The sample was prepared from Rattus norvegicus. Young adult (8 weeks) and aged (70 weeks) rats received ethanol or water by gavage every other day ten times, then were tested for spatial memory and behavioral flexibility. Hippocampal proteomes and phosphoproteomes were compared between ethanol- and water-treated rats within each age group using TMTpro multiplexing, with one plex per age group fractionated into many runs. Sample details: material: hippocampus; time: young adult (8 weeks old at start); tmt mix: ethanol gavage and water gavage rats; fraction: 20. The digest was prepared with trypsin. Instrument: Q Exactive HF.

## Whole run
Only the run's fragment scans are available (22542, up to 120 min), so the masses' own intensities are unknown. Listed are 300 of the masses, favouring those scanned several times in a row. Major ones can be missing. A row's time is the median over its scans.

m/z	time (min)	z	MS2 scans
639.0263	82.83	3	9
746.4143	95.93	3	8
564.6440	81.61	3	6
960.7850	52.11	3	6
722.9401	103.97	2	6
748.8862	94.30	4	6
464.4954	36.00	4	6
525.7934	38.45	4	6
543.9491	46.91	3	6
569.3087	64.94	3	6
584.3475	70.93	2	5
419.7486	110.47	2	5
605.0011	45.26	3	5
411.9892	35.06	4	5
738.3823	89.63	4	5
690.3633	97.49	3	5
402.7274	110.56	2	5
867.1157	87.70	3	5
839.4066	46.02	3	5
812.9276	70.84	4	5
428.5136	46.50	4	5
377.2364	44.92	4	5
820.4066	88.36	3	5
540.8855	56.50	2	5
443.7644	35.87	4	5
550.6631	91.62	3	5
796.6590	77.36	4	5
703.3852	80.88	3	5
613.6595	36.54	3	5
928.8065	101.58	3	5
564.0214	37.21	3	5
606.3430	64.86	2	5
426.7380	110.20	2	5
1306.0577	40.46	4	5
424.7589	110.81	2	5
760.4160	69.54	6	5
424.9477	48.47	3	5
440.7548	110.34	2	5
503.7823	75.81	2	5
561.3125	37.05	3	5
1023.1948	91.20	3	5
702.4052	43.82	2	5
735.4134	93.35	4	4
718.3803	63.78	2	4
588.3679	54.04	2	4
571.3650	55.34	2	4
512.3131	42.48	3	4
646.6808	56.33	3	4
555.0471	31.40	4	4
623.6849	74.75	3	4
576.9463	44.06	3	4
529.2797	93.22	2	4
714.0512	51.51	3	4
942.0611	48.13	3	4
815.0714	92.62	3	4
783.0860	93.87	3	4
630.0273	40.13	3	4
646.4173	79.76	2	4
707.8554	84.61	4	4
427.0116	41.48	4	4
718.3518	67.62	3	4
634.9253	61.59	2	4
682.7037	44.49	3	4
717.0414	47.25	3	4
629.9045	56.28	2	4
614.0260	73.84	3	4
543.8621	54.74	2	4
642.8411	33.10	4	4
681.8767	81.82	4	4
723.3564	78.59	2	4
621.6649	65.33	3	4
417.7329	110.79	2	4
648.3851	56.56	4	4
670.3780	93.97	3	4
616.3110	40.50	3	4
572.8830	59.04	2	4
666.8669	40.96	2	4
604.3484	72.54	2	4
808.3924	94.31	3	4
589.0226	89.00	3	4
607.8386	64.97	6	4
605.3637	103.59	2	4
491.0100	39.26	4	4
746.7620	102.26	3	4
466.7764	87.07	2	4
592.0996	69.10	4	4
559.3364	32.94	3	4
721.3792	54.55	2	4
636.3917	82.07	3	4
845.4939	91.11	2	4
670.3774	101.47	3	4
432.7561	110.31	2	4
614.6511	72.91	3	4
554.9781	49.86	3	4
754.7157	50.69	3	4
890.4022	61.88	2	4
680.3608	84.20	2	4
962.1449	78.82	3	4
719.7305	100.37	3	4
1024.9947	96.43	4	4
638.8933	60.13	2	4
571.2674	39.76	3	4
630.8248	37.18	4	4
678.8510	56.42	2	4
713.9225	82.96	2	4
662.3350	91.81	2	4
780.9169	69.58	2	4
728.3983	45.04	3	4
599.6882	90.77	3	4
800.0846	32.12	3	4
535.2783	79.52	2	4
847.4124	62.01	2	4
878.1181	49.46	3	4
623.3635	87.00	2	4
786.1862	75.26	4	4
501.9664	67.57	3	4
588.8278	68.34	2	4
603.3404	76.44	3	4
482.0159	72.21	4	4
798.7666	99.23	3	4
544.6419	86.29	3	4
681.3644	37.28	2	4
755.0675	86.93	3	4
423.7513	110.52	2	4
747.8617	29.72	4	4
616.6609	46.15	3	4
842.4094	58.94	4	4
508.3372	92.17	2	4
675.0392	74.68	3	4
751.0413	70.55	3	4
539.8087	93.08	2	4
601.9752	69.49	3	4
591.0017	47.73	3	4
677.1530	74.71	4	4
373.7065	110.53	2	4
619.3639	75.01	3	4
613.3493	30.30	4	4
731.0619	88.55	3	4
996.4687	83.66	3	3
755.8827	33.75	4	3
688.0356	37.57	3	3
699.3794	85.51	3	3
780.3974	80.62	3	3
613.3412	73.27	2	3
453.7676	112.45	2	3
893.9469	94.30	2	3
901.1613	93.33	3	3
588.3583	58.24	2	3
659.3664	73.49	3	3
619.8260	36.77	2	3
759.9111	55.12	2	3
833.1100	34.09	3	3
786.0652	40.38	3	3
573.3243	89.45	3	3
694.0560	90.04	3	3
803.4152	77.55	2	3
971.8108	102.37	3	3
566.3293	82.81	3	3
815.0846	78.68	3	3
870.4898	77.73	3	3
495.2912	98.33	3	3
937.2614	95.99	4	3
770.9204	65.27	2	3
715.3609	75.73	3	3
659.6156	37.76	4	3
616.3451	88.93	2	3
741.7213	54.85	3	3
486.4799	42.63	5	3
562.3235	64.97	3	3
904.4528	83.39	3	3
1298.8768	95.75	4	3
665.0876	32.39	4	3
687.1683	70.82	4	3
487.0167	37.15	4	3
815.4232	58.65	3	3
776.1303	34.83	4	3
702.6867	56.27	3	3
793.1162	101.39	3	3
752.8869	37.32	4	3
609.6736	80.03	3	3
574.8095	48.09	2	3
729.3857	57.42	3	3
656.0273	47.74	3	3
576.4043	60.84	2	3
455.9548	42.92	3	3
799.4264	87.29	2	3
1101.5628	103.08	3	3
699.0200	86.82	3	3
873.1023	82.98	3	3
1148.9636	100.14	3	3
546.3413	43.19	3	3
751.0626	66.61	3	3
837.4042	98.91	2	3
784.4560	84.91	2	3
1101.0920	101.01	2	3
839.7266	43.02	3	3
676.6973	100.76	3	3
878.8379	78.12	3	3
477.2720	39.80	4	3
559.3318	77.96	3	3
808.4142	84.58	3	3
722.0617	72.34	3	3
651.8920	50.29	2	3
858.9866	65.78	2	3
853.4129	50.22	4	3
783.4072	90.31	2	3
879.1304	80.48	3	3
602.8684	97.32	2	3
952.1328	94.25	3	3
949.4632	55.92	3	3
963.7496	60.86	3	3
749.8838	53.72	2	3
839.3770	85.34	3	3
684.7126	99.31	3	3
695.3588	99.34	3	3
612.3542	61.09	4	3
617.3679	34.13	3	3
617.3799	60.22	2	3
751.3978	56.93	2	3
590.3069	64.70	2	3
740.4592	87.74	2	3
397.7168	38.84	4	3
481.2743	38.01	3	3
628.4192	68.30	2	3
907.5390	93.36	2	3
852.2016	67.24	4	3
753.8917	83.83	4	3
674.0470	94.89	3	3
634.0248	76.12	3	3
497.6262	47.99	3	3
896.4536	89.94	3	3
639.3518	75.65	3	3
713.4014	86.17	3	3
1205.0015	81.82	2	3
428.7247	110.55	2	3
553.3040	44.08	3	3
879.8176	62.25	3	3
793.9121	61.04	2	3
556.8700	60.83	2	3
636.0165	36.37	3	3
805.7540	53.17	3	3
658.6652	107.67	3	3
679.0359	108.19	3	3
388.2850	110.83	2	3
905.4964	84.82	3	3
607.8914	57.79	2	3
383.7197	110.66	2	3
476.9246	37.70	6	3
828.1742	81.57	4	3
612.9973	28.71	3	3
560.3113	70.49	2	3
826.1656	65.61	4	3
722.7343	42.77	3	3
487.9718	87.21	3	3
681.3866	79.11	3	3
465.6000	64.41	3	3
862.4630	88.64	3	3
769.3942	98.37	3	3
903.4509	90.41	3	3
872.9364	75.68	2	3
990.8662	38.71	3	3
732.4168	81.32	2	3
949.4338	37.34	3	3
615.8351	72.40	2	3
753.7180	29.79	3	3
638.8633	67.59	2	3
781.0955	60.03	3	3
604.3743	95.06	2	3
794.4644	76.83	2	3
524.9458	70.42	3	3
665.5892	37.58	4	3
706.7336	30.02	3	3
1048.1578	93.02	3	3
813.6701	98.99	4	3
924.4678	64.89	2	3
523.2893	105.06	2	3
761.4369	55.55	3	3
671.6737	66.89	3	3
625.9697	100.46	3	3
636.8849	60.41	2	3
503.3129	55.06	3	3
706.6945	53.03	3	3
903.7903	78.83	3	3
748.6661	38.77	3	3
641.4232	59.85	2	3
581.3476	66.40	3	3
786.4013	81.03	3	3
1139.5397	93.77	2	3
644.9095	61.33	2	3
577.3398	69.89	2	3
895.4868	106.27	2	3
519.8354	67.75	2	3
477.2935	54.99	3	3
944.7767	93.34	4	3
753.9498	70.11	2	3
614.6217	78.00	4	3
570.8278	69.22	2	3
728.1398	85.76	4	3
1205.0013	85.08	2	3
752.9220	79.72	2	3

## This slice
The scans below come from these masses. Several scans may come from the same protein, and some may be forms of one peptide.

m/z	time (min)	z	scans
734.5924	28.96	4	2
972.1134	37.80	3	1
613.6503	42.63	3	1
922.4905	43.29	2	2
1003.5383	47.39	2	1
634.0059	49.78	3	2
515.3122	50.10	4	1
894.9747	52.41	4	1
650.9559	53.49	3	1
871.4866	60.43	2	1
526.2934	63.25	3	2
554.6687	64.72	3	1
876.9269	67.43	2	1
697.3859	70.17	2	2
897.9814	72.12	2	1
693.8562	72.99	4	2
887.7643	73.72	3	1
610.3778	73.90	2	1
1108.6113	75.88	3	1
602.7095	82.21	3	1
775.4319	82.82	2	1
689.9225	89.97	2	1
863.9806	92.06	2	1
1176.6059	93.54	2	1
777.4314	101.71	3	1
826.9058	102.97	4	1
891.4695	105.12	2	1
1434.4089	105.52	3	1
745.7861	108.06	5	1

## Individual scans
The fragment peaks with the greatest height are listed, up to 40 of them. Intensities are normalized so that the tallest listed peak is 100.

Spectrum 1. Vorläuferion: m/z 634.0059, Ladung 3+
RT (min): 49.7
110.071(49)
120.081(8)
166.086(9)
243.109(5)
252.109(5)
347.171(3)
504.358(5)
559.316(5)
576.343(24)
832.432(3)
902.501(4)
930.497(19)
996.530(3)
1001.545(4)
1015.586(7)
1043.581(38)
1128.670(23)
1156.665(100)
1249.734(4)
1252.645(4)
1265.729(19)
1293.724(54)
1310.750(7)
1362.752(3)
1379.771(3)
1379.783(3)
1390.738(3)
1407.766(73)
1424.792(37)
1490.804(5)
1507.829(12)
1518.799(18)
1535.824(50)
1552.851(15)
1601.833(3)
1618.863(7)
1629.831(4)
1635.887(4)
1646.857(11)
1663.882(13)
Ion assignments:
110.07 Imm-H
120.08 Imm-F
166.09 y1
243.11 NQ internal
252.11 HN internal
347.17 y3-H2O
559.32 b2-NH3
576.34 b2
902.50 a5
930.50 b5
1015.59 a6
1043.58 b6
1128.67 a7
1156.67 b7
1265.73 a8
1293.72 b8
1379.77 a9
1390.74 b9-NH3
1407.77 b9
1507.83 a10
1518.80 b10-NH3
1535.82 b10
1635.89 a11
1646.86 b11-NH3
1663.88 b11
Leading candidate: [TMTpro]-RDPQELLHNQQAF, confident, 99%
Protein: Centrosomal protein 170B (Cep170b, D4A1G8)

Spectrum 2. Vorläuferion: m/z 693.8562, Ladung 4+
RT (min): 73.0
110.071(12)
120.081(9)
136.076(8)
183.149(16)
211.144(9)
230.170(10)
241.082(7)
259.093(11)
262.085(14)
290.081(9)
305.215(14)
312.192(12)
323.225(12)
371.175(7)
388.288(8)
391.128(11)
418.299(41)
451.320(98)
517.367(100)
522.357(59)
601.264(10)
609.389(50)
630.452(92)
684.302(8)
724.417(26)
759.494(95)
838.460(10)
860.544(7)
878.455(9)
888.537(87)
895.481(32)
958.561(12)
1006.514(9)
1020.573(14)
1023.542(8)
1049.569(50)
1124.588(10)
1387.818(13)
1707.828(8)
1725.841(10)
Ion assignments:
183.15 PL-CO internal
211.14 PL internal
241.08 EE-H2O internal
259.09 EE internal
262.09 TC[Carbamidomethyl] internal
290.08 EC[Carbamidomethyl] internal
305.22 whole tag
312.19 PLT internal
371.18 C[Carbamidomethyl]PL internal
391.13 TC[Carbamidomethyl]E internal
418.30 b1
451.32 y1
517.37 b2
522.36 y2
601.26 PLTC[Carbamidomethyl]E internal
609.39 y3
630.45 b3
724.42 y4
759.49 b4
838.46 y5
860.54 a5
878.46 y6-NH3
888.54 b5
895.48 y6
1006.51 y7-NH3
1023.54 y7
1124.59 y8
1707.83 y13-NH3
Leading candidate: [TMTpro]-LVIEEC[Carbamidomethyl]PLTC[Carbamidomethyl]ETQGNDSAK[TMTpro], confident, 99%
Protein: Raftlin family member 2 (Rftn2, A0ABK0LKZ9)

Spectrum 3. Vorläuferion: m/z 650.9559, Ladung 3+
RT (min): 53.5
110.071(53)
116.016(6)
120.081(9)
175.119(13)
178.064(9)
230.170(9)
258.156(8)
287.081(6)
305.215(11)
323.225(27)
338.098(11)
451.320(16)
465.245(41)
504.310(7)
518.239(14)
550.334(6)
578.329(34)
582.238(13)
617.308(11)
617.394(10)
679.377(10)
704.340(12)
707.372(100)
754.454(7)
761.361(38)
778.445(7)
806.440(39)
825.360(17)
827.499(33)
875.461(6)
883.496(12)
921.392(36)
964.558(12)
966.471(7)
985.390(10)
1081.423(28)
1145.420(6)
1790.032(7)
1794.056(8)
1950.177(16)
Ion assignments:
175.12 y1
258.16 y2-CH4SO
305.22 whole tag
465.25 b1
518.24 y4-CH4SO
550.33 a2
578.33 b2
582.24 y4
617.31 y5-CH4SO
679.38 a3
704.34 y6-CH4SO
707.37 b3
761.36 y7-CH4SO
778.45 a4
806.44 b4
825.36 y7
921.39 y8-CH4SO
966.47 b5
985.39 y8
1081.42 y9-CH4SO
1145.42 y9
Leading candidate: [TMTpro]-C[Carbamidomethyl]IEVC[Carbamidomethyl]C[Carbamidomethyl]GSVMEM[Oxidation]R, possible, 55%; [TMTpro]-C[Carbamidomethyl]IEVC[Carbamidomethyl]C[Carbamidomethyl]GSVM[Oxidation]EMR, possible, 40%
Too few site-determining ions to place the modification firmly.
Protein: Sodium/potassium-transporting ATPase subunit alpha-1 (Atp1a1, P06685)

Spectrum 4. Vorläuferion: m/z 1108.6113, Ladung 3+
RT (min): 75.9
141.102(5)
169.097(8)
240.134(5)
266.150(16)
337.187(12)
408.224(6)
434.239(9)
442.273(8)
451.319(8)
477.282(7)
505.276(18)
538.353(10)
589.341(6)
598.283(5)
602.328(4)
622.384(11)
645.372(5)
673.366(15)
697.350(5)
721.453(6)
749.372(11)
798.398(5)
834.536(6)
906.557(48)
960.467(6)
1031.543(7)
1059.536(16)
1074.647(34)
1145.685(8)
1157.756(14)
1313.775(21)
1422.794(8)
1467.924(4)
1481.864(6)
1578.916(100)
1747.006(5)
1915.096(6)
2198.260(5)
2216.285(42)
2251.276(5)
Ion assignments:
141.10 PA-CO internal
169.10 PA internal
240.13 PAA internal
266.15 PPA internal
337.19 PPAA internal
408.22 PAAPA internal
434.24 PPAAP internal
451.32 y1
505.28 PPAAPA internal
538.35 y2
598.28 b7-H2O
697.35 b8-H2O
798.40 b9-H2O
906.56 y6
1074.65 y8
1145.69 y9
1313.78 y11
1481.86 y13
1578.92 y14
1747.01 y16
1915.10 y18
2251.28 y22
Leading candidate: EAASGVTVTVTGPPAAPAPAPPAPAAPAPGTLSK[TMTpro], probable, 90%
Protein: Voltage-dependent calcium channel gamma-8 subunit (Cacng8, Q8VHW5)

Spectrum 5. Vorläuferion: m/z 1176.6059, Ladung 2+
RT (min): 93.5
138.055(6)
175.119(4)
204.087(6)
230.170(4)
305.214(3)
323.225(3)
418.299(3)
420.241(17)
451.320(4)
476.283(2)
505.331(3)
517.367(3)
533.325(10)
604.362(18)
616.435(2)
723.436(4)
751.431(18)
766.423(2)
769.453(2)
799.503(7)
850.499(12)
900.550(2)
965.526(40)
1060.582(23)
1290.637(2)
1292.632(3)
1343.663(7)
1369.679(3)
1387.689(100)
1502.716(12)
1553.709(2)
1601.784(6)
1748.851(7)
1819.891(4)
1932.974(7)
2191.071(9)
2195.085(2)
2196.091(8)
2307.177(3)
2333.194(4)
Ion assignments:
175.12 y1
305.21 whole tag
420.24 b1
476.28 y4
505.33 a2
533.33 b2
604.36 b3
723.44 a4
751.43 b4
799.50 y7
850.50 b5
900.55 y8
965.53 b6
1060.58 y9
1290.64 y11
1292.63 b9
1369.68 y12-H2O
1387.69 y12
1502.72 y13
1553.71 b11
1601.78 y14
1748.85 y15
1819.89 y16
1932.97 y17
Leading candidate: [TMTpro]-DLAFVDPDDC[Carbamidomethyl]TPLLTVTR, confident, 99%
Protein: Metal transporter (Cnnm1, A0A8I6G7K3)

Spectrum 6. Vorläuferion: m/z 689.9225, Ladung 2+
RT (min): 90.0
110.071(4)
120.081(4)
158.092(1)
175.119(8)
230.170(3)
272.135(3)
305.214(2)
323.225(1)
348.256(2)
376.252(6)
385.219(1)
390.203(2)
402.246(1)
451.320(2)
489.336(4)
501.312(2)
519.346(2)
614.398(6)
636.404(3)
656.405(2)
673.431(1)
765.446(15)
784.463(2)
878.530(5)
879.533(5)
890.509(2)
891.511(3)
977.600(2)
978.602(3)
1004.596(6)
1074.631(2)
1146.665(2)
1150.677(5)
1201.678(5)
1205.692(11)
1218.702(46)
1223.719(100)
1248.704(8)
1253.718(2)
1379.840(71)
Ion assignments:
120.08 Imm-F
158.09 y1-NH3
175.12 y1
272.14 y2-NH3
305.21 whole tag
348.26 a1
376.25 b1
385.22 y3-NH3
402.25 y3
489.34 b2
501.31 y4
614.40 y5
636.40 b3
765.45 b4
878.53 b5
879.53 b5 isotope
890.51 y7
977.60 b6
Leading candidate: [TMTpro]-AIFEIVLNR, confident, 99%
Protein: U5 small nuclear ribonucleoprotein 200 kDa helicase (Snrnp200, F1LNJ2)

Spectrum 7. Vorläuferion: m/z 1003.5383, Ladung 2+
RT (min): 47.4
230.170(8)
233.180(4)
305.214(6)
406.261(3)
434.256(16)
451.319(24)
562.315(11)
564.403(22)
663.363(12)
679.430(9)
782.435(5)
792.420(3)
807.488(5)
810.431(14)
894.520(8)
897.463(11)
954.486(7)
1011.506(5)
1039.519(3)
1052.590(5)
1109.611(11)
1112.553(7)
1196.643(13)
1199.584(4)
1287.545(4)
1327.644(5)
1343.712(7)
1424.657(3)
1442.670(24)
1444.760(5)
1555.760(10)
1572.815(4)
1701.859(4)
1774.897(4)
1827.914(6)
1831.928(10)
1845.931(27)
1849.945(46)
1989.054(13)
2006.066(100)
Ion assignments:
305.21 whole tag
406.26 a1
434.26 b1
451.32 y1
562.32 b2
564.40 y2
663.36 b3
679.43 y3
782.44 a4
792.42 b4-H2O
807.49 y4
810.43 b4
894.52 y5
897.46 b5
954.49 b6
1011.51 b7
1052.59 y7
1109.61 y8
1112.55 b8
1196.64 y9
1199.58 b9
1327.64 b10
1343.71 y10
1424.66 b11-H2O
1442.67 b11
1444.76 y11
1555.76 b12
1572.82 y12
2006.07 precursor
Leading candidate: [TMTpro]-EQTFSGGTSQDIK[TMTpro], confident, 99%
Protein: Thyroid hormone receptor-associated protein 3 (Thrap3, Q5M7V8)

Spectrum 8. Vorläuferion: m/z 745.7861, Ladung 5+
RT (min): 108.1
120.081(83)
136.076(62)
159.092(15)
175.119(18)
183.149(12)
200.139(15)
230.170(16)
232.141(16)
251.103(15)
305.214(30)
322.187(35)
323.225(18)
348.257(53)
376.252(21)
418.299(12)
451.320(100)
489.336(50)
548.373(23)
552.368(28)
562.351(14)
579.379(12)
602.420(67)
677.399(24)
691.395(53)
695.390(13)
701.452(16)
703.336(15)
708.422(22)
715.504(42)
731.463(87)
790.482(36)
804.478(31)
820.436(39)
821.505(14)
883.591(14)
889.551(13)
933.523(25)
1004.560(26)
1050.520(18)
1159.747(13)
Ion assignments:
136.08 Imm-Y
251.10 SY internal
305.21 whole tag
348.26 a1
376.25 b1
451.32 y1
489.34 b2
562.35 y2-NH3
579.38 y2
602.42 b3
691.40 y3-NH3
708.42 y3
731.46 b4
804.48 y4-NH3
821.51 y4
Leading candidate: [TMTpro]-ALLEMTEEVDYDVDSYATQLEAILEQK[TMTpro], probable, 90%
Protein: Kinesin-like protein KIF2A (Kif2a, Q9WV63)

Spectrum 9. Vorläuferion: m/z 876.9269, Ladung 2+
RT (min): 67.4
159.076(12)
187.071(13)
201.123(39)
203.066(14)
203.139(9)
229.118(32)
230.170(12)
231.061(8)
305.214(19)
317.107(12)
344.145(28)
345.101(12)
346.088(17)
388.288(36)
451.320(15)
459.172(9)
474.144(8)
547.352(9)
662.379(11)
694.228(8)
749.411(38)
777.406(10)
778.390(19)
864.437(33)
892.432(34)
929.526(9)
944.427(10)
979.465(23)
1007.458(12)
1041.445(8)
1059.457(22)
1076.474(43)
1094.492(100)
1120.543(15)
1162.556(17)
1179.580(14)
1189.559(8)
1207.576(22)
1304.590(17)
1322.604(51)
Ion assignments:
159.08 DA-CO internal
187.07 DA internal
201.12 DI-CO internal
203.07 b2
203.14 y2
229.12 DI internal
231.06 DD internal
305.21 whole tag
317.11 b3
344.15 DDI internal
346.09 DDD internal
459.17 DDDI internal
547.35 NK[TMTpro] internal
662.38 DNK[TMTpro] internal
749.41 b4
777.41 DNK[TMTpro]D internal
778.39 K[TMTpro]DDD internal
864.44 b5
979.47 b6
1076.47 b7-H2O
1094.49 b7
1179.58 a8
1189.56 b8-H2O
1207.58 b8
1304.59 b9-H2O
1322.60 b9
Leading candidate: SDNK[TMTpro]DDDIDIDAI, confident, 99%
Protein: Eukaryotic translation initiation factor 5 (Eif5, Q07205)

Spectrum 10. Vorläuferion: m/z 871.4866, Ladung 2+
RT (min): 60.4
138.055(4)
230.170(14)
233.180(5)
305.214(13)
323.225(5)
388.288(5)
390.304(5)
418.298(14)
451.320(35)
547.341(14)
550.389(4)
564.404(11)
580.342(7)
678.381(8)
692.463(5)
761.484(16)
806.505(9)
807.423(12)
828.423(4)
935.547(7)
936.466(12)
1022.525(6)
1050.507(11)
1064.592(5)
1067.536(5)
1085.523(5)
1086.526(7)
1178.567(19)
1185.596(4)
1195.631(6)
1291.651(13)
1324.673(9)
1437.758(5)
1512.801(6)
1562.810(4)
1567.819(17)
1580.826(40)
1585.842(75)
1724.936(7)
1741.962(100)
Ion assignments:
305.21 whole tag
390.30 a1
418.30 b1
451.32 y1
547.34 b2
564.40 y2
678.38 b3
692.46 y3
806.51 y4
807.42 b4
935.55 y5
936.47 b5
1050.51 b6
1064.59 y6
1178.57 b7
1195.63 y7
1291.65 b8
1324.67 y8
1741.96 precursor
Leading candidate: [TMTpro]-LEMEENQLK[TMTpro], confident, 99%
Protein: Janus kinase and microtubule-interacting protein 1 (Jakmip1, Q3SWS9)

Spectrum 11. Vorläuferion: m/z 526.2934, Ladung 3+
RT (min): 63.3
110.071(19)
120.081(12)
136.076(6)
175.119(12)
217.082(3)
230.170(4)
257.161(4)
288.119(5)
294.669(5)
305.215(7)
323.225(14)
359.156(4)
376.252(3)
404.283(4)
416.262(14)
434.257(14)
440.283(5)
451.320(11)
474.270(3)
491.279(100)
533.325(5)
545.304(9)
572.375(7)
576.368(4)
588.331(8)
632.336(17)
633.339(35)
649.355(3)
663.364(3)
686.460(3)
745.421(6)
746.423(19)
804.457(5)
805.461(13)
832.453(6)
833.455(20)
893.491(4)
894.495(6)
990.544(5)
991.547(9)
Ion assignments:
120.08 Imm-F
175.12 y1
217.08 SE internal
257.16 y2-NH3
288.12 SEA internal
305.22 whole tag
359.16 SEAA internal
416.26 y4
434.26 b1
491.28 b2
545.30 y5
588.33 b3
632.34 y6
745.42 y7
804.46 a5
832.45 b5
Leading candidate: [TMTpro]-EGPPFISEAAVR, confident, 99%
Protein: ER membrane protein complex subunit 6 (Emc6, A0ABK0LF02)

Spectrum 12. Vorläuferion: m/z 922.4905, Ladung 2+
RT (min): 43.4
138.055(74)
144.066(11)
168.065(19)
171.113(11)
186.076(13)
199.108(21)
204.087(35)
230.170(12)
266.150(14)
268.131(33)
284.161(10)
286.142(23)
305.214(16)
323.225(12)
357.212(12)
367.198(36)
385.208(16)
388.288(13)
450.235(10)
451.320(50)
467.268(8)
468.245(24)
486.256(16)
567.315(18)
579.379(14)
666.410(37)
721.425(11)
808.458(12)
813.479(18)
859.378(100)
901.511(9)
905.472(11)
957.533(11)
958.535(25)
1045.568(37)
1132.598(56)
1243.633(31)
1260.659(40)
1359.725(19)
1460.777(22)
Ion assignments:
171.11 a2
199.11 b2
266.15 PSV-H2O internal
268.13 b3-H2O
284.16 PSV internal
286.14 b3
305.21 whole tag
357.21 a4
367.20 b4-H2O
385.21 b4
451.32 y1
468.25 b5-H2O
486.26 b5
567.32 b6-H2O
579.38 y2
666.41 y3
813.48 y4
957.53 y6
Leading candidate: TPSVTVQSSGSFSQK[TMTpro], confident, 99%
Protein: Alpha-1-inhibitor 3 (A1i3, P14046) (or a close relative)

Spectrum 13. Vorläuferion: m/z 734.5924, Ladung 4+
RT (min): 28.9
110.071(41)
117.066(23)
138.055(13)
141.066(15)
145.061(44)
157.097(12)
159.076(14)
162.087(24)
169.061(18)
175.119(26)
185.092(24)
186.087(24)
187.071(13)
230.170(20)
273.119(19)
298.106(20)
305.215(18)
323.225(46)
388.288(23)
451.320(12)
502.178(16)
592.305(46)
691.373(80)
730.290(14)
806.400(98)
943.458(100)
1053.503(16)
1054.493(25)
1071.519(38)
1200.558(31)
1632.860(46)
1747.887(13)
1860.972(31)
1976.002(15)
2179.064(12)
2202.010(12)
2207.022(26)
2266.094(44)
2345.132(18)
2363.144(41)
Ion assignments:
110.07 Imm-H
117.07 a2
145.06 b2
157.10 PS-CO internal
159.08 GE-CO internal
169.06 GE-H2O internal
175.12 y1
185.09 PS internal
186.09 GQ internal
187.07 GE internal
273.12 b3
305.22 whole tag
502.18 PSSDD internal
592.31 y5
691.37 y6
806.40 y7
943.46 y8
1053.50 y9-H2O
1054.49 y9-NH3
1071.52 y9
1200.56 y10
1632.86 y11
1747.89 y12
1860.97 y13
1976.00 y14
2345.13 y18-NH3
Leading candidate: SGQGEDPSSDDLDK[TMTpro]EQHDVTNTTR, confident, 99%
Protein: E3 UFM1-protein ligase 1 (Ufl1, B2GV24)

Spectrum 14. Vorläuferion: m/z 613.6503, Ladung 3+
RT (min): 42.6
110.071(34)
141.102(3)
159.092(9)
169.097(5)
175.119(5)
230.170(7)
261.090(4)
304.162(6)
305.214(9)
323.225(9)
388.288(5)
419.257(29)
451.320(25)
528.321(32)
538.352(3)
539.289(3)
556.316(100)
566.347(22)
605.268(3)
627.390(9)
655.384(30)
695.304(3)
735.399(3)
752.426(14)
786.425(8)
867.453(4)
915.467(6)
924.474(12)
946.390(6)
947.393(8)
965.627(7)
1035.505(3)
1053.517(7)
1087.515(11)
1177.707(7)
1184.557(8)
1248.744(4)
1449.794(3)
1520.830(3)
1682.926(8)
Ion assignments:
110.07 Imm-H
159.09 Imm-W
261.09 ME internal
305.21 whole tag
419.26 b1
451.32 y1
528.32 a2
539.29 b2-NH3
556.32 b2
566.35 y2
627.39 a3
655.38 b3
735.40 y3-NH3
752.43 y3
786.43 b4
867.45 y4
915.47 b5
924.47 y5
1035.51 y6-H2O
1053.52 y6
1087.52 b7
1184.56 y7
Leading candidate: [TMTpro]-NHVMEGDWDK[TMTpro], confident, 99%
Protein: WD repeat-containing protein 26 (Wdr26, F1LTR1)

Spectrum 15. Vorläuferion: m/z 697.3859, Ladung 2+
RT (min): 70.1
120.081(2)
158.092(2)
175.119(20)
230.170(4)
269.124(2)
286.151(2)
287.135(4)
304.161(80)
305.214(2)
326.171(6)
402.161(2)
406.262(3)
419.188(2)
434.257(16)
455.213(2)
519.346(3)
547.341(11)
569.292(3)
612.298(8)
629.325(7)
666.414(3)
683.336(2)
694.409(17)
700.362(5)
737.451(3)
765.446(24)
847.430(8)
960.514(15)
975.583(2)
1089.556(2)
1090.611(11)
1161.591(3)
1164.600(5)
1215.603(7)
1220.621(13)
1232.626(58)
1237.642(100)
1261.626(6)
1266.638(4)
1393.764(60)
Ion assignments:
120.08 Imm-F
158.09 y1-NH3
175.12 y1
286.15 y2-H2O
287.14 y2-NH3
304.16 y2
305.21 whole tag
326.17 PLD internal
402.16 y3-NH3
406.26 a1
419.19 y3
434.26 b1
455.21 PLDE internal
519.35 a2
547.34 b2
612.30 y5-NH3
629.33 y5
666.41 a3
683.34 y6-NH3
694.41 b3
700.36 y6
737.45 a4
765.45 b4
847.43 y7
960.51 y8
975.58 b6
1090.61 b7
1393.76 precursor
Leading candidate: [TMTpro]-EIFAPLDER, confident, 99%
Protein: Syntaxin-binding protein 6 (Stxbp6, A0A8I6AIW8)

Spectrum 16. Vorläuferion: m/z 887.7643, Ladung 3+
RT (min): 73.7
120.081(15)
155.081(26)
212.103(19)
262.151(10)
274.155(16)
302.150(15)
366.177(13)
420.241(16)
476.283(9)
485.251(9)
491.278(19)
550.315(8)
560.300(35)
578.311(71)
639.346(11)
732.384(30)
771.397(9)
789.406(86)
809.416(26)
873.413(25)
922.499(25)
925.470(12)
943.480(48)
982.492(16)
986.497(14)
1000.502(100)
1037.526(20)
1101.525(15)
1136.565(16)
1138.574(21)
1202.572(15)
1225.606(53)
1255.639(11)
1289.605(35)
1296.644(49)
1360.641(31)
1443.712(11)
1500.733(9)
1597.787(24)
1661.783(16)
Ion assignments:
120.08 Imm-F
155.08 PG internal
212.10 PGG internal
262.15 y2
302.15 PGF internal
366.18 PGGPG internal
420.24 b1
476.28 y4
491.28 b2
550.32 a3
560.30 b3-H2O
578.31 b3
639.35 y5
732.38 b5
771.40 b6-H2O
789.41 b6
809.42 y7-CH4SO
873.41 y7
922.50 y8-CH4SO
925.47 b8-H2O
943.48 b8
982.49 b9-H2O
986.50 y8
1000.50 b9
1037.53 y9-CH4SO
1101.53 y9
1136.57 b11-H2O
1138.57 y10-CH4SO
1202.57 y10
1225.61 y11-CH4SO
1289.61 y11
1296.64 y12-CH4SO
1360.64 y12
1443.71 y13-CH4SO
1500.73 y14-CH4SO
1597.79 y15-CH4SO
1661.78 y15
Leading candidate: [TMTpro]-DASPGGPGGPGFASTDISM[Oxidation]YTLSR, confident, 99%
Protein: Voltage-dependent calcium channel gamma-8 subunit (Cacng8, Q8VHW5)

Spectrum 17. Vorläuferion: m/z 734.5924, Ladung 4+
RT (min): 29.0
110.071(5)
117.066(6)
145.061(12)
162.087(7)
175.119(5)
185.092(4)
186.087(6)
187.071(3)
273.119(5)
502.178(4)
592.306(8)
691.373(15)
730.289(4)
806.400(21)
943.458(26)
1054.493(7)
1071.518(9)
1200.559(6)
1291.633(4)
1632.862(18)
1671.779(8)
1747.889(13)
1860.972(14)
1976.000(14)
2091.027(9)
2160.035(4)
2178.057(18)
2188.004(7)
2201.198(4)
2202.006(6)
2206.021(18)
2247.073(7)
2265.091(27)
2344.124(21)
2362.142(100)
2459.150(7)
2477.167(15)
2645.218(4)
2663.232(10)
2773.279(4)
The same precursor as scan 13 and at about the same time. Recurring here: scan 13's y7, y8, y9, y10, y11, y12, y13 and y14.
Ion assignments:
110.07 Imm-H
117.07 a2
145.06 b2
175.12 y1
185.09 PS internal
186.09 GQ internal
187.07 GE internal
273.12 b3
502.18 PSSDD internal
592.31 y5
691.37 y6
806.40 y7
943.46 y8
1054.49 y9-NH3
1071.52 y9
1200.56 y10
1632.86 y11
1747.89 y12
1860.97 y13
1976.00 y14
2091.03 y15
2160.04 y16-H2O
2178.06 y16
2247.07 y17-H2O
2265.09 y17
2344.12 y18-H2O
2362.14 y18
2459.15 y19-H2O
2477.17 y19
2645.22 y21-H2O
2663.23 y21
2773.28 y22-H2O
Leading candidate: SGQGEDPSSDDLDK[TMTpro]EQHDVTNTTR, confident, 99%
Protein: E3 UFM1-protein ligase 1 (Ufl1, B2GV24)

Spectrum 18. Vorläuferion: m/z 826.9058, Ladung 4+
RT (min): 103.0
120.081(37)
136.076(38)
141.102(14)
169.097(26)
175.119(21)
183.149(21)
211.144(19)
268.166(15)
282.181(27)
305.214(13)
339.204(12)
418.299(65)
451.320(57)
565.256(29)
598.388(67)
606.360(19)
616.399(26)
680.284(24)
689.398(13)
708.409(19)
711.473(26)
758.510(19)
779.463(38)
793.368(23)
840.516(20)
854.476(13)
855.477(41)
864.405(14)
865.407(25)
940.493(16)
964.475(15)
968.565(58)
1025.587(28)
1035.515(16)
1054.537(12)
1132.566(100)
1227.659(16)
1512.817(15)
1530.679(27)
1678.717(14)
Ion assignments:
136.08 Imm-Y
175.12 y1
268.17 AVP internal
282.18 PLA internal
305.21 whole tag
339.20 AVPA internal
418.30 b1
565.26 y5
598.39 b3-H2O
616.40 b3
680.28 y6
779.46 b4
793.37 y7
864.41 y8
1035.52 b6-H2O
1530.68 b10-NH3
Leading candidate: [TMTpro]-LPTYC[Carbamidomethyl]NTDYDM[Oxidation]VPLAVPAVALDSSTDR, probable, 90%
Protein: Alpha-1-inhibitor 3 (A1i3, P14046)

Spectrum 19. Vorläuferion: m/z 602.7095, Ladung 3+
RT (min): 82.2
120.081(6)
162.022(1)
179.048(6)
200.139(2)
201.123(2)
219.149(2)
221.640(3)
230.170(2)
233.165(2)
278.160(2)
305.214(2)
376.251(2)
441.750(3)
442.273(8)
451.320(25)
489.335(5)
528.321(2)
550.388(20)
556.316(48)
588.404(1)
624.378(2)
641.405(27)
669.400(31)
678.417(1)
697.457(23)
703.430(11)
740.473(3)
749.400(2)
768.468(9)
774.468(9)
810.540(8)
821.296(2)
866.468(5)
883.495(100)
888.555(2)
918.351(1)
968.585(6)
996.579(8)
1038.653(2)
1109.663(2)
Ion assignments:
120.08 Imm-F
221.64 b1++
305.21 whole tag
442.27 b1
451.32 y1
528.32 a2
550.39 y2
556.32 b2
641.41 a3
669.40 b3
697.46 y3
740.47 a4
768.47 b4
810.54 y4
866.47 b5-NH3
883.50 b5
968.59 a6
996.58 b6
1038.65 y6
1109.66 b7
Leading candidate: [TMTpro]-HNIVDILFVK[TMTpro], confident, 99%
Protein: Metal transporter (Cnnm1, A0A8I6G7K3)

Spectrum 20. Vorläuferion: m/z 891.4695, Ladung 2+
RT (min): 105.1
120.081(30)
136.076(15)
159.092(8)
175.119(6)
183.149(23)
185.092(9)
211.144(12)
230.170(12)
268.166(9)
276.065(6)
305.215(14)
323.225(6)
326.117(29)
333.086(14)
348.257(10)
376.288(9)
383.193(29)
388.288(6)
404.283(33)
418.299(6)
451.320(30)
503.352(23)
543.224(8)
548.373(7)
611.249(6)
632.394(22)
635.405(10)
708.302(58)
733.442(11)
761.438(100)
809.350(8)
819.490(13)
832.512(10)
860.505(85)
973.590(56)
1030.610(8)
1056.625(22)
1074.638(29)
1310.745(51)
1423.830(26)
Ion assignments:
120.08 Imm-F
183.15 PL-CO internal
211.14 PL internal
268.17 PLG internal
276.07 DC[Carbamidomethyl] internal
305.22 whole tag
326.12 y2
333.09 GDC[Carbamidomethyl] internal
376.29 a1
383.19 PLGD internal
404.28 b1
503.35 b2
543.22 PLGDC[Carbamidomethyl] internal
611.25 y5
632.39 b3
708.30 y6
733.44 a4
761.44 b4
809.35 y7
832.51 a5
860.51 b5
973.59 b6
1056.63 b7-H2O
1074.64 b7
Leading candidate: [TMTpro]-VVEEVLTPLGDC[Carbamidomethyl]F, confident, 99%
Protein: Metal transporter (Cnnm1, A0A8I6G7K3)

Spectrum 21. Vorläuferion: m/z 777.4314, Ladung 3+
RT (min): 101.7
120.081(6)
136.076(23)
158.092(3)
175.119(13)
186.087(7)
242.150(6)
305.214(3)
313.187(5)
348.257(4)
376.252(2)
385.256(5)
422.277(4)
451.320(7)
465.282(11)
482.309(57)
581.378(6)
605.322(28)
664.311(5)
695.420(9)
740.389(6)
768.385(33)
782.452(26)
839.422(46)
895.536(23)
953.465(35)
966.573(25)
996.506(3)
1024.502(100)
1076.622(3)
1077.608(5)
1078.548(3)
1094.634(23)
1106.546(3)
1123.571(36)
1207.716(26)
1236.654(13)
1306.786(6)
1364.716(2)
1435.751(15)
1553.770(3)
Ion assignments:
136.08 Imm-Y
158.09 y1-NH3
175.12 y1
186.09 AN internal
242.15 LQ internal
305.21 whole tag
313.19 LQA internal
348.26 a1
376.25 b1
385.26 y3
465.28 y4-NH3
482.31 y4
581.38 y5
605.32 b3
695.42 y6
740.39 a4
768.39 b4
782.45 y7
839.42 b5
895.54 y8
953.47 b6
966.57 y9
996.51 a7
1024.50 b7
1076.62 y10-H2O
1077.61 y10-NH3
1094.63 y10
1106.55 b8-NH3
1123.57 b8
1207.72 y11
1236.65 b9
1306.79 y12
1364.72 b10
1435.75 b11
Leading candidate: [TMTpro]-ANDYANAVLQALSNVPPLR, confident, 99%
Protein: Ubiquitin carboxyl-terminal hydrolase 39 (Usp39, A6IAA2)

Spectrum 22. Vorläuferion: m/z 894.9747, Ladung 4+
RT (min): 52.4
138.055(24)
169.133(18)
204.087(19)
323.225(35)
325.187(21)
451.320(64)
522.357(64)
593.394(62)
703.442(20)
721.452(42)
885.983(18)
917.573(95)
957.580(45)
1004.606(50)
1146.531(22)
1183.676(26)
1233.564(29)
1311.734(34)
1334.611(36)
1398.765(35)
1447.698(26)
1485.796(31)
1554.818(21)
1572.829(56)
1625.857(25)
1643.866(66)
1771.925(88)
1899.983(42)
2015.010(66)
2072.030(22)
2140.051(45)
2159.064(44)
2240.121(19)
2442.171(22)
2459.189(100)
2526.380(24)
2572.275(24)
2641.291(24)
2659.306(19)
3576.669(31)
Ion assignments:
325.19 PVQ internal
451.32 y1
522.36 y2
593.39 y3
703.44 y4-H2O
721.45 y4
917.57 y6
957.58 b6
1004.61 y7
1183.68 b8
1311.73 b9
1398.77 b10
1485.80 b11
1554.82 b12-H2O
1572.83 b12
1625.86 b13-H2O
1643.87 b13
1771.93 b14
1899.98 b15
2015.01 b16
2072.03 b17
2159.06 b18
2240.12 b19-H2O
2442.17 b21-H2O
Leading candidate: [TMTpro]-ARPSQLPEQSSSAQQN[Deamidated]GSVSDISPVQAAK[TMTpro], probable, 90%
Protein: Kinesin-like protein KIF2A (Kif2a, Q9WV63)

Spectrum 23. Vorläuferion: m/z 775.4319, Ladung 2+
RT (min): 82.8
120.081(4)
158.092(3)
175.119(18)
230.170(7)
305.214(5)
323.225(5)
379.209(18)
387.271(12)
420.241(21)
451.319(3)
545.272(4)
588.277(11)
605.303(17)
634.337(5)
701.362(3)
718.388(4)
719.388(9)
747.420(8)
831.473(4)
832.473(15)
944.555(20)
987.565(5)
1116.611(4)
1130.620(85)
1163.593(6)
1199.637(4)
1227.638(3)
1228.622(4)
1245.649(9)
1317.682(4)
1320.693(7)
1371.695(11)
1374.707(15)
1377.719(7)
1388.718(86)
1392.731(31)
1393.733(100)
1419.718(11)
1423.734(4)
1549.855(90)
Ion assignments:
158.09 y1-NH3
175.12 y1
305.21 whole tag
387.27 y3
634.34 b3
747.42 b4
987.57 y9
1116.61 y10
1163.59 b8
1549.86 precursor
Leading candidate: [TMTpro]-EEALLGMDLVR, probable, 90%
Protein: Secernin 3 (Scrn3, A0A0G2K189)

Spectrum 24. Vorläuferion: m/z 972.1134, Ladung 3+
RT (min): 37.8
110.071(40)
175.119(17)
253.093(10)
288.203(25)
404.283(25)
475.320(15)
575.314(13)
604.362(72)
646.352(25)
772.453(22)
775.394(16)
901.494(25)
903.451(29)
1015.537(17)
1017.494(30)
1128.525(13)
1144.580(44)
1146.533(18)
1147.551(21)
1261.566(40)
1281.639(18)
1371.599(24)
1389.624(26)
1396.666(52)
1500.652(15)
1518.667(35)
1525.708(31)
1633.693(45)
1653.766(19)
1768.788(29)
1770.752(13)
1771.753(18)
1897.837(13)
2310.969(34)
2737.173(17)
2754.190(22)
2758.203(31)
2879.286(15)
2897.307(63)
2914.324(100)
Ion assignments:
110.07 Imm-H
175.12 y1
253.09 HD internal
288.20 y2
404.28 b1
475.32 b2
575.31 y5
604.36 b3
646.35 y6
772.45 b5
775.39 y7
901.49 b6
903.45 y9
1015.54 b7
1017.49 y10
1128.53 y11-H2O
1144.58 b8
1146.53 y11
1261.57 y12
1281.64 b9
1389.62 y13
1396.67 b10
1500.65 y14-H2O
1518.67 y14
1525.71 b11
1633.69 y15
1653.77 b12
1768.79 b13
1770.75 y16
1771.75 y16 isotope
1897.84 b14
2310.97 y21
2914.32 precursor
Leading candidate: [TMTpro]-VAEPAENEHDEQDENGAEASAELR, confident, 99%
Protein: Moesin (Msn, O35763)

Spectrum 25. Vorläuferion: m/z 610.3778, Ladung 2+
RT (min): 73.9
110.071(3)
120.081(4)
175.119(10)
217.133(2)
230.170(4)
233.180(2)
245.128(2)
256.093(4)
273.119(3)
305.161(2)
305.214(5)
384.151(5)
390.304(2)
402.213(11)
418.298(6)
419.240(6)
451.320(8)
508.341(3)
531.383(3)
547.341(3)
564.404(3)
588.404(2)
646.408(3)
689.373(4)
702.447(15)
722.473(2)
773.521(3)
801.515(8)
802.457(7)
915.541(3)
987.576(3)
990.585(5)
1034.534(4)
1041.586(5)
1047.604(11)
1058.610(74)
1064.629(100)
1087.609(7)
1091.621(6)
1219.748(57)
Ion assignments:
120.08 Imm-F
175.12 y1
305.16 y2-NH3
305.21 whole tag
390.30 a1
402.21 y3-NH3
418.30 b1
419.24 y3
531.38 b2
588.40 b3
689.37 y6
702.45 b4
773.52 a5
801.52 b5
802.46 y7
1219.75 precursor
Leading candidate: [TMTpro]-LLGNVPFR, confident, 99%
Protein: Protocadherin-19 (Pcdh19, A0A0G2K8I5)

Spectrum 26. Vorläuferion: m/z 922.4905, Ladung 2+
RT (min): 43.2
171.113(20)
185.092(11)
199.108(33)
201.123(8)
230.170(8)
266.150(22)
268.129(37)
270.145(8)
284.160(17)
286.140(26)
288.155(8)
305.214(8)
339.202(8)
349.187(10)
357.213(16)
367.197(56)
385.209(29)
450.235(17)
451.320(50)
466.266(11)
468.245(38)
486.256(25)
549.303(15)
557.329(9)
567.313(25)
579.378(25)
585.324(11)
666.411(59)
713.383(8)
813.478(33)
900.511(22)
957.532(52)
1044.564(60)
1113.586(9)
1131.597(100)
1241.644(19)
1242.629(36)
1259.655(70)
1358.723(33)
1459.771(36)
The same precursor as scan 12 and at about the same time. Shared peaks include that scan's b3, b4, b5, y1, y2, y3, y4 and y6.
Ion assignments:
171.11 a2
185.09 PS internal
199.11 b2
201.12 VT internal
266.15 PSV-H2O internal
268.13 b3-H2O
270.15 SVT-H2O internal
284.16 PSV internal
286.14 b3
288.16 SVT internal
305.21 whole tag
357.21 a4
367.20 b4-H2O
385.21 b4
451.32 y1
468.25 b5-H2O
486.26 b5
557.33 a6
567.31 b6-H2O
579.38 y2
585.32 b6
666.41 y3
713.38 b7
813.48 y4
900.51 y5
957.53 y6
1044.56 y7
1113.59 y8-H2O
1131.60 y8
1241.64 y9-H2O
1242.63 y9-NH3
1259.66 y9
1358.72 y10
1459.77 y11
Leading candidate: TPSVTVQSSGSFSQK[TMTpro], confident, 99%
Protein: Alpha-1-inhibitor 3 (A1i3, P14046) (or a close relative)

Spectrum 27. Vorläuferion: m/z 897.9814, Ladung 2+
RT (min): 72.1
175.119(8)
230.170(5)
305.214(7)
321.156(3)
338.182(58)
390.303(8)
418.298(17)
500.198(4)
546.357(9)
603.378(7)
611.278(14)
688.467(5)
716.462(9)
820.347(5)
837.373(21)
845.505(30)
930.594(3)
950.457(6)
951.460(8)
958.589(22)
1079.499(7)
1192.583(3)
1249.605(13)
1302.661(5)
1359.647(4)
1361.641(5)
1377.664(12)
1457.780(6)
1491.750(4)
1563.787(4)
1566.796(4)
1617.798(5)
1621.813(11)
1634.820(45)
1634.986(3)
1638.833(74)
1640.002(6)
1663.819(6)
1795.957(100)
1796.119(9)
Ion assignments:
175.12 y1
305.21 whole tag
321.16 y2-NH3
338.18 y2
390.30 a1
418.30 b1
500.20 PEGTD internal
546.36 b2
603.38 b3
611.28 y5
688.47 a4
716.46 b4
820.35 y7-NH3
837.37 y7
845.51 b5
930.59 a6
950.46 y8
958.59 b6
1079.50 y9
1192.58 y10
1249.61 y11
1359.65 y12-H2O
1377.66 y12
1457.78 b11
Leading candidate: [TMTpro]-LQGIEIPEGTDYR, confident, 99%
Protein: HscB mitochondrial iron-sulfur cluster co-chaperone (Hscb, A0A8I6A2K9)

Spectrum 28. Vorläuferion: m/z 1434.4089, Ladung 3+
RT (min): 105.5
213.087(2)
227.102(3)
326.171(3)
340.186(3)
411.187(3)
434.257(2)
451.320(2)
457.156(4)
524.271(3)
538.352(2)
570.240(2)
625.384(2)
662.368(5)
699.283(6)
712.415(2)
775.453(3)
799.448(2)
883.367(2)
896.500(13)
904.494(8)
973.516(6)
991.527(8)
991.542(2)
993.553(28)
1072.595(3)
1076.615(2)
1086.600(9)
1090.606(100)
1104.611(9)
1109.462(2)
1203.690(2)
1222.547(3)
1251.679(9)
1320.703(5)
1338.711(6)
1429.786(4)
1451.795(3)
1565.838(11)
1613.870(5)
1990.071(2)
Ion assignments:
213.09 PD internal
227.10 EP internal
326.17 PDL internal
340.19 IEP internal
411.19 EPSP internal
434.26 b1
451.32 y1
457.16 PDED internal
524.27 PSPEI internal
538.35 y2
570.24 PDEDI internal
625.38 y3
662.37 b3
699.28 PDEDIE internal
712.42 y4
775.45 b4
799.45 y5
896.50 y6
904.49 b5
973.52 b6-H2O
991.53 b6
993.55 y7
1072.60 y8-H2O
1076.62 a7
1086.60 b7-H2O
1090.61 y8
1104.61 b7
1203.69 y9
1251.68 b8
1320.70 b9-H2O
1338.71 b9
1429.79 y11
1451.80 b10
1565.84 b11
1613.87 y13
1990.07 b15
Leading candidate: [TMTpro]-EIDLESIFSLNPDLVPDEDIEPSPEIPPPSSSSK[TMTpro], confident, 99%
Protein: Kinesin-like protein KIF2A (Kif2a, Q9WV63)

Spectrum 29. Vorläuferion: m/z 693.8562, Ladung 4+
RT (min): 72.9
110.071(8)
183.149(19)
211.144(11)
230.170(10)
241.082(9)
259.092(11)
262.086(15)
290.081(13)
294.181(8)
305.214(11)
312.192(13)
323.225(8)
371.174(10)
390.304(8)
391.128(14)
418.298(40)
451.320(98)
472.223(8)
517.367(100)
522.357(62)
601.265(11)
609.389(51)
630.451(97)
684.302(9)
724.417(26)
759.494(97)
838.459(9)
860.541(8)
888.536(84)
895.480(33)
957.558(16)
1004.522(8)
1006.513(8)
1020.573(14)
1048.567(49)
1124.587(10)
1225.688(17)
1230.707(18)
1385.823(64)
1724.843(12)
The same precursor as scan 2 and at about the same time. Recurring here: that scan's b5, y1, y2, y3, y4, y5, y6 and y8.
Ion assignments:
183.15 PL-CO internal
211.14 PL internal
241.08 EE-H2O internal
259.09 EE internal
262.09 TC[Carbamidomethyl] internal
290.08 EC[Carbamidomethyl] internal
294.18 PLT-H2O internal
305.21 whole tag
312.19 PLT internal
371.17 C[Carbamidomethyl]PL internal
390.30 a1
391.13 TC[Carbamidomethyl]E internal
418.30 b1
451.32 y1
472.22 C[Carbamidomethyl]PLT internal
517.37 b2
522.36 y2
601.27 PLTC[Carbamidomethyl]E internal
609.39 y3
630.45 b3
724.42 y4
759.49 b4
838.46 y5
860.54 a5
888.54 b5
895.48 y6
1006.51 y7-NH3
1020.57 a6
1048.57 b6
1124.59 y8
1724.84 y13
Leading candidate: [TMTpro]-LVIEEC[Carbamidomethyl]PLTC[Carbamidomethyl]ETQGNDSAK[TMTpro], confident, 99%
Protein: Raftlin family member 2 (Rftn2, A0ABK0LKZ9)

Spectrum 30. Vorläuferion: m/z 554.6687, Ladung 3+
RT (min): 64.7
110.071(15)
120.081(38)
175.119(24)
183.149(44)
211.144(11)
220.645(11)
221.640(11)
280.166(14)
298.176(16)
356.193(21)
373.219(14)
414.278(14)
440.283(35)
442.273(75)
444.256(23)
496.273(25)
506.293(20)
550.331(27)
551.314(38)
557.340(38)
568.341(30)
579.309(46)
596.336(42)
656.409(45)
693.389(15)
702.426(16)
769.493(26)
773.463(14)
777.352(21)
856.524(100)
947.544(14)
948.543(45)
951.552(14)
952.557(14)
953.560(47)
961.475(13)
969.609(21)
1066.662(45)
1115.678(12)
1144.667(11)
Ion assignments:
175.12 y1
183.15 PI-CO internal
211.14 PI internal
280.17 PIS-H2O internal
298.18 PIS internal
356.19 y3-NH3
373.22 y3
444.26 y4
557.34 y5
568.34 a2
579.31 b2-NH3
596.34 b2
656.41 y6
693.39 b3
769.49 y7
856.52 y8
969.61 y9
1066.66 y10
Leading candidate: [TMTpro]-QYPISLVLAPTR, confident, 99%
Protein: RNA helicase (Ddx3y, A0A8I6A7A4)

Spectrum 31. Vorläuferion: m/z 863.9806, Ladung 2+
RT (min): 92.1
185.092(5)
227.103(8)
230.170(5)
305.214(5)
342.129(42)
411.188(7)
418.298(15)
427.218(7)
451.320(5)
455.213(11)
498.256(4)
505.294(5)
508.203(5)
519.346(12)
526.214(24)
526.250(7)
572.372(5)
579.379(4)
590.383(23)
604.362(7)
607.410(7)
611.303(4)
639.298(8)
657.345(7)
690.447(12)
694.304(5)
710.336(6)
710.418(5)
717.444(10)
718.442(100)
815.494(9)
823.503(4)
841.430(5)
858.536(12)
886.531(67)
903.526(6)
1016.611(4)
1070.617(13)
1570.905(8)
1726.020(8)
Ion assignments:
185.09 PS internal
227.10 PE internal
305.21 whole tag
342.13 PED internal
411.19 PSPE internal
418.30 b1
455.21 PEDL internal
519.35 b2
526.21 PSPED internal
526.25 PEDLA internal
572.37 b3-H2O
590.38 b3
639.30 PSPEDL internal
657.35 y6
690.45 a4
718.44 b4
815.49 b5
841.43 y8
858.54 a6
886.53 b6
1070.62 b8
Leading candidate: [TMTpro]-LTAQPAPSPEDLAL, confident, 99%
Protein: Alpha-1-inhibitor 3 (A1i3, P14046) (or a close relative)

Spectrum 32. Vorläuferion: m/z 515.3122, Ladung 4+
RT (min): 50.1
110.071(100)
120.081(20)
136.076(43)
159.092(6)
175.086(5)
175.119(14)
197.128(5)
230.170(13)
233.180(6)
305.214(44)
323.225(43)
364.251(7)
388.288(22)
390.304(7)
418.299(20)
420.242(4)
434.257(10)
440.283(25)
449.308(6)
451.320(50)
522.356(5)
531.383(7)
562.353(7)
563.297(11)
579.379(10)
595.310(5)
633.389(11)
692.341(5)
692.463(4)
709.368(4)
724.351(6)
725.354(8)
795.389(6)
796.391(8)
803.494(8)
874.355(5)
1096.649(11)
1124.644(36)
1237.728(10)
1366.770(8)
Ion assignments:
305.21 whole tag
434.26 b1
451.32 y1
562.35 y2-NH3
563.30 b2
579.38 y2
692.34 b3
692.46 y3
803.49 y4-H2O
1096.65 a4
1124.64 b4
1237.73 b5
1366.77 b6
Leading candidate: [TMTpro]-EEEK[TMTpro]LELQK[TMTpro], confident, 99%
Protein: U5 small nuclear ribonucleoprotein 200 kDa helicase (Snrnp200, F1LNJ2)

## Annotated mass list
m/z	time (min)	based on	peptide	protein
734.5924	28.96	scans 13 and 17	SGQGEDPSSDDLDK[TMTpro]EQHDVTNTTR	Ufl1
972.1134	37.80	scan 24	[TMTpro]-VAEPAENEHDEQDENGAEASAELR	Msn
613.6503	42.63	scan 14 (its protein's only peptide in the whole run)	[TMTpro]-NHVMEGDWDK[TMTpro]	Wdr26 (rests on one peptide)
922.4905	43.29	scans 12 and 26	TPSVTVQSSGSFSQK[TMTpro]	A1i3 (or a close relative)
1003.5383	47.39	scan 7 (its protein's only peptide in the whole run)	[TMTpro]-EQTFSGGTSQDIK[TMTpro]	Thrap3 (rests on one peptide)
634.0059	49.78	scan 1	[TMTpro]-RDPQELLHNQQAF	Cep170b
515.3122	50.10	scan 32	[TMTpro]-EEEK[TMTpro]LELQK[TMTpro]	Snrnp200
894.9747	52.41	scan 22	[TMTpro]-ARPSQLPEQSSSAQQN[Deamidated]GSVSDISPVQAAK[TMTpro]	Kif2a
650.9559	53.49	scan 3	[TMTpro]-C[Carbamidomethyl]IEVC[Carbamidomethyl]C[Carbamidomethyl]GSVMEM[Oxidation]R (site uncertain)	Atp1a1
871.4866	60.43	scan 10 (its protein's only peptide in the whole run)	[TMTpro]-LEMEENQLK[TMTpro]	Jakmip1 (rests on one peptide)
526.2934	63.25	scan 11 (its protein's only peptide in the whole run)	[TMTpro]-EGPPFISEAAVR	Emc6 (rests on one peptide)
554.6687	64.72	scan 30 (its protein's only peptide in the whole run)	[TMTpro]-QYPISLVLAPTR	Ddx3y (rests on one peptide)
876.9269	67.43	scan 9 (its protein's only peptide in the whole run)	SDNK[TMTpro]DDDIDIDAI	Eif5 (rests on one peptide)
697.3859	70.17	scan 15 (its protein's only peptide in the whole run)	[TMTpro]-EIFAPLDER	Stxbp6 (rests on one peptide)
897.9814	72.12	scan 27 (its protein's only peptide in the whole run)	[TMTpro]-LQGIEIPEGTDYR	Hscb (rests on one peptide)
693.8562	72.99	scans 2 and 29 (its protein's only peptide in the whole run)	[TMTpro]-LVIEEC[Carbamidomethyl]PLTC[Carbamidomethyl]ETQGNDSAK[TMTpro]	Rftn2 (rests on one peptide)
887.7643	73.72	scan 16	[TMTpro]-DASPGGPGGPGFASTDISM[Oxidation]YTLSR	Cacng8
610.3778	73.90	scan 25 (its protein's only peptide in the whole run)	[TMTpro]-LLGNVPFR	Pcdh19 (rests on one peptide)
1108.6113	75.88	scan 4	EAASGVTVTVTGPPAAPAPAPPAPAAPAPGTLSK[TMTpro]	Cacng8
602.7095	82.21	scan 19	[TMTpro]-HNIVDILFVK[TMTpro]	Cnnm1
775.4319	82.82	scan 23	[TMTpro]-EEALLGMDLVR	Scrn3
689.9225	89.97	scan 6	[TMTpro]-AIFEIVLNR	Snrnp200
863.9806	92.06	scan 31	[TMTpro]-LTAQPAPSPEDLAL	A1i3 (or a close relative)
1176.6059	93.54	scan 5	[TMTpro]-DLAFVDPDDC[Carbamidomethyl]TPLLTVTR	Cnnm1
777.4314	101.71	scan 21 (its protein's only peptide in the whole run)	[TMTpro]-ANDYANAVLQALSNVPPLR	Usp39 (rests on one peptide)
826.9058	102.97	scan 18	[TMTpro]-LPTYC[Carbamidomethyl]NTDYDM[Oxidation]VPLAVPAVALDSSTDR	A1i3
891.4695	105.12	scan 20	[TMTpro]-VVEEVLTPLGDC[Carbamidomethyl]F	Cnnm1
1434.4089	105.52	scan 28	[TMTpro]-EIDLESIFSLNPDLVPDEDIEPSPEIPPPSSSSK[TMTpro]	Kif2a
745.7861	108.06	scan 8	[TMTpro]-ALLEMTEEVDYDVDSYATQLEAILEQK[TMTpro]	Kif2a

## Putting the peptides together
- Scans 4 and 16: 2 peptides of Voltage-dependent calcium channel gamma-8 subunit (Cacng8, Q8VHW5). These scans cover residues 288-311 and 371-404 of its 421 residues.
- Scans 5, 19 and 20: 3 peptides of Metal transporter (Cnnm1, A0A8I6G7K3). These scans cover residues 428-440 and 473-500 of its 970 residues.
- Scans 6 and 32: 2 peptides of U5 small nuclear ribonucleoprotein 200 kDa helicase (Snrnp200, F1LNJ2). These scans cover residues 1031-1039 and 1094-1102 of its 2139 residues.
- Scans 8, 22 and 28: 3 peptides of Kinesin-like protein KIF2A (Kif2a, Q9WV63). These scans cover residues 53-86, 117-145 and 643-669 of its 705 residues.
- Scans 12, 18, 26 and 31: 3 peptides of Alpha-1-inhibitor 3 (A1i3, P14046). These scans cover residues 674-700, 1220-1233 and 1278-1292 of its 1477 residues. 2 of the peptides could also come from a close relative.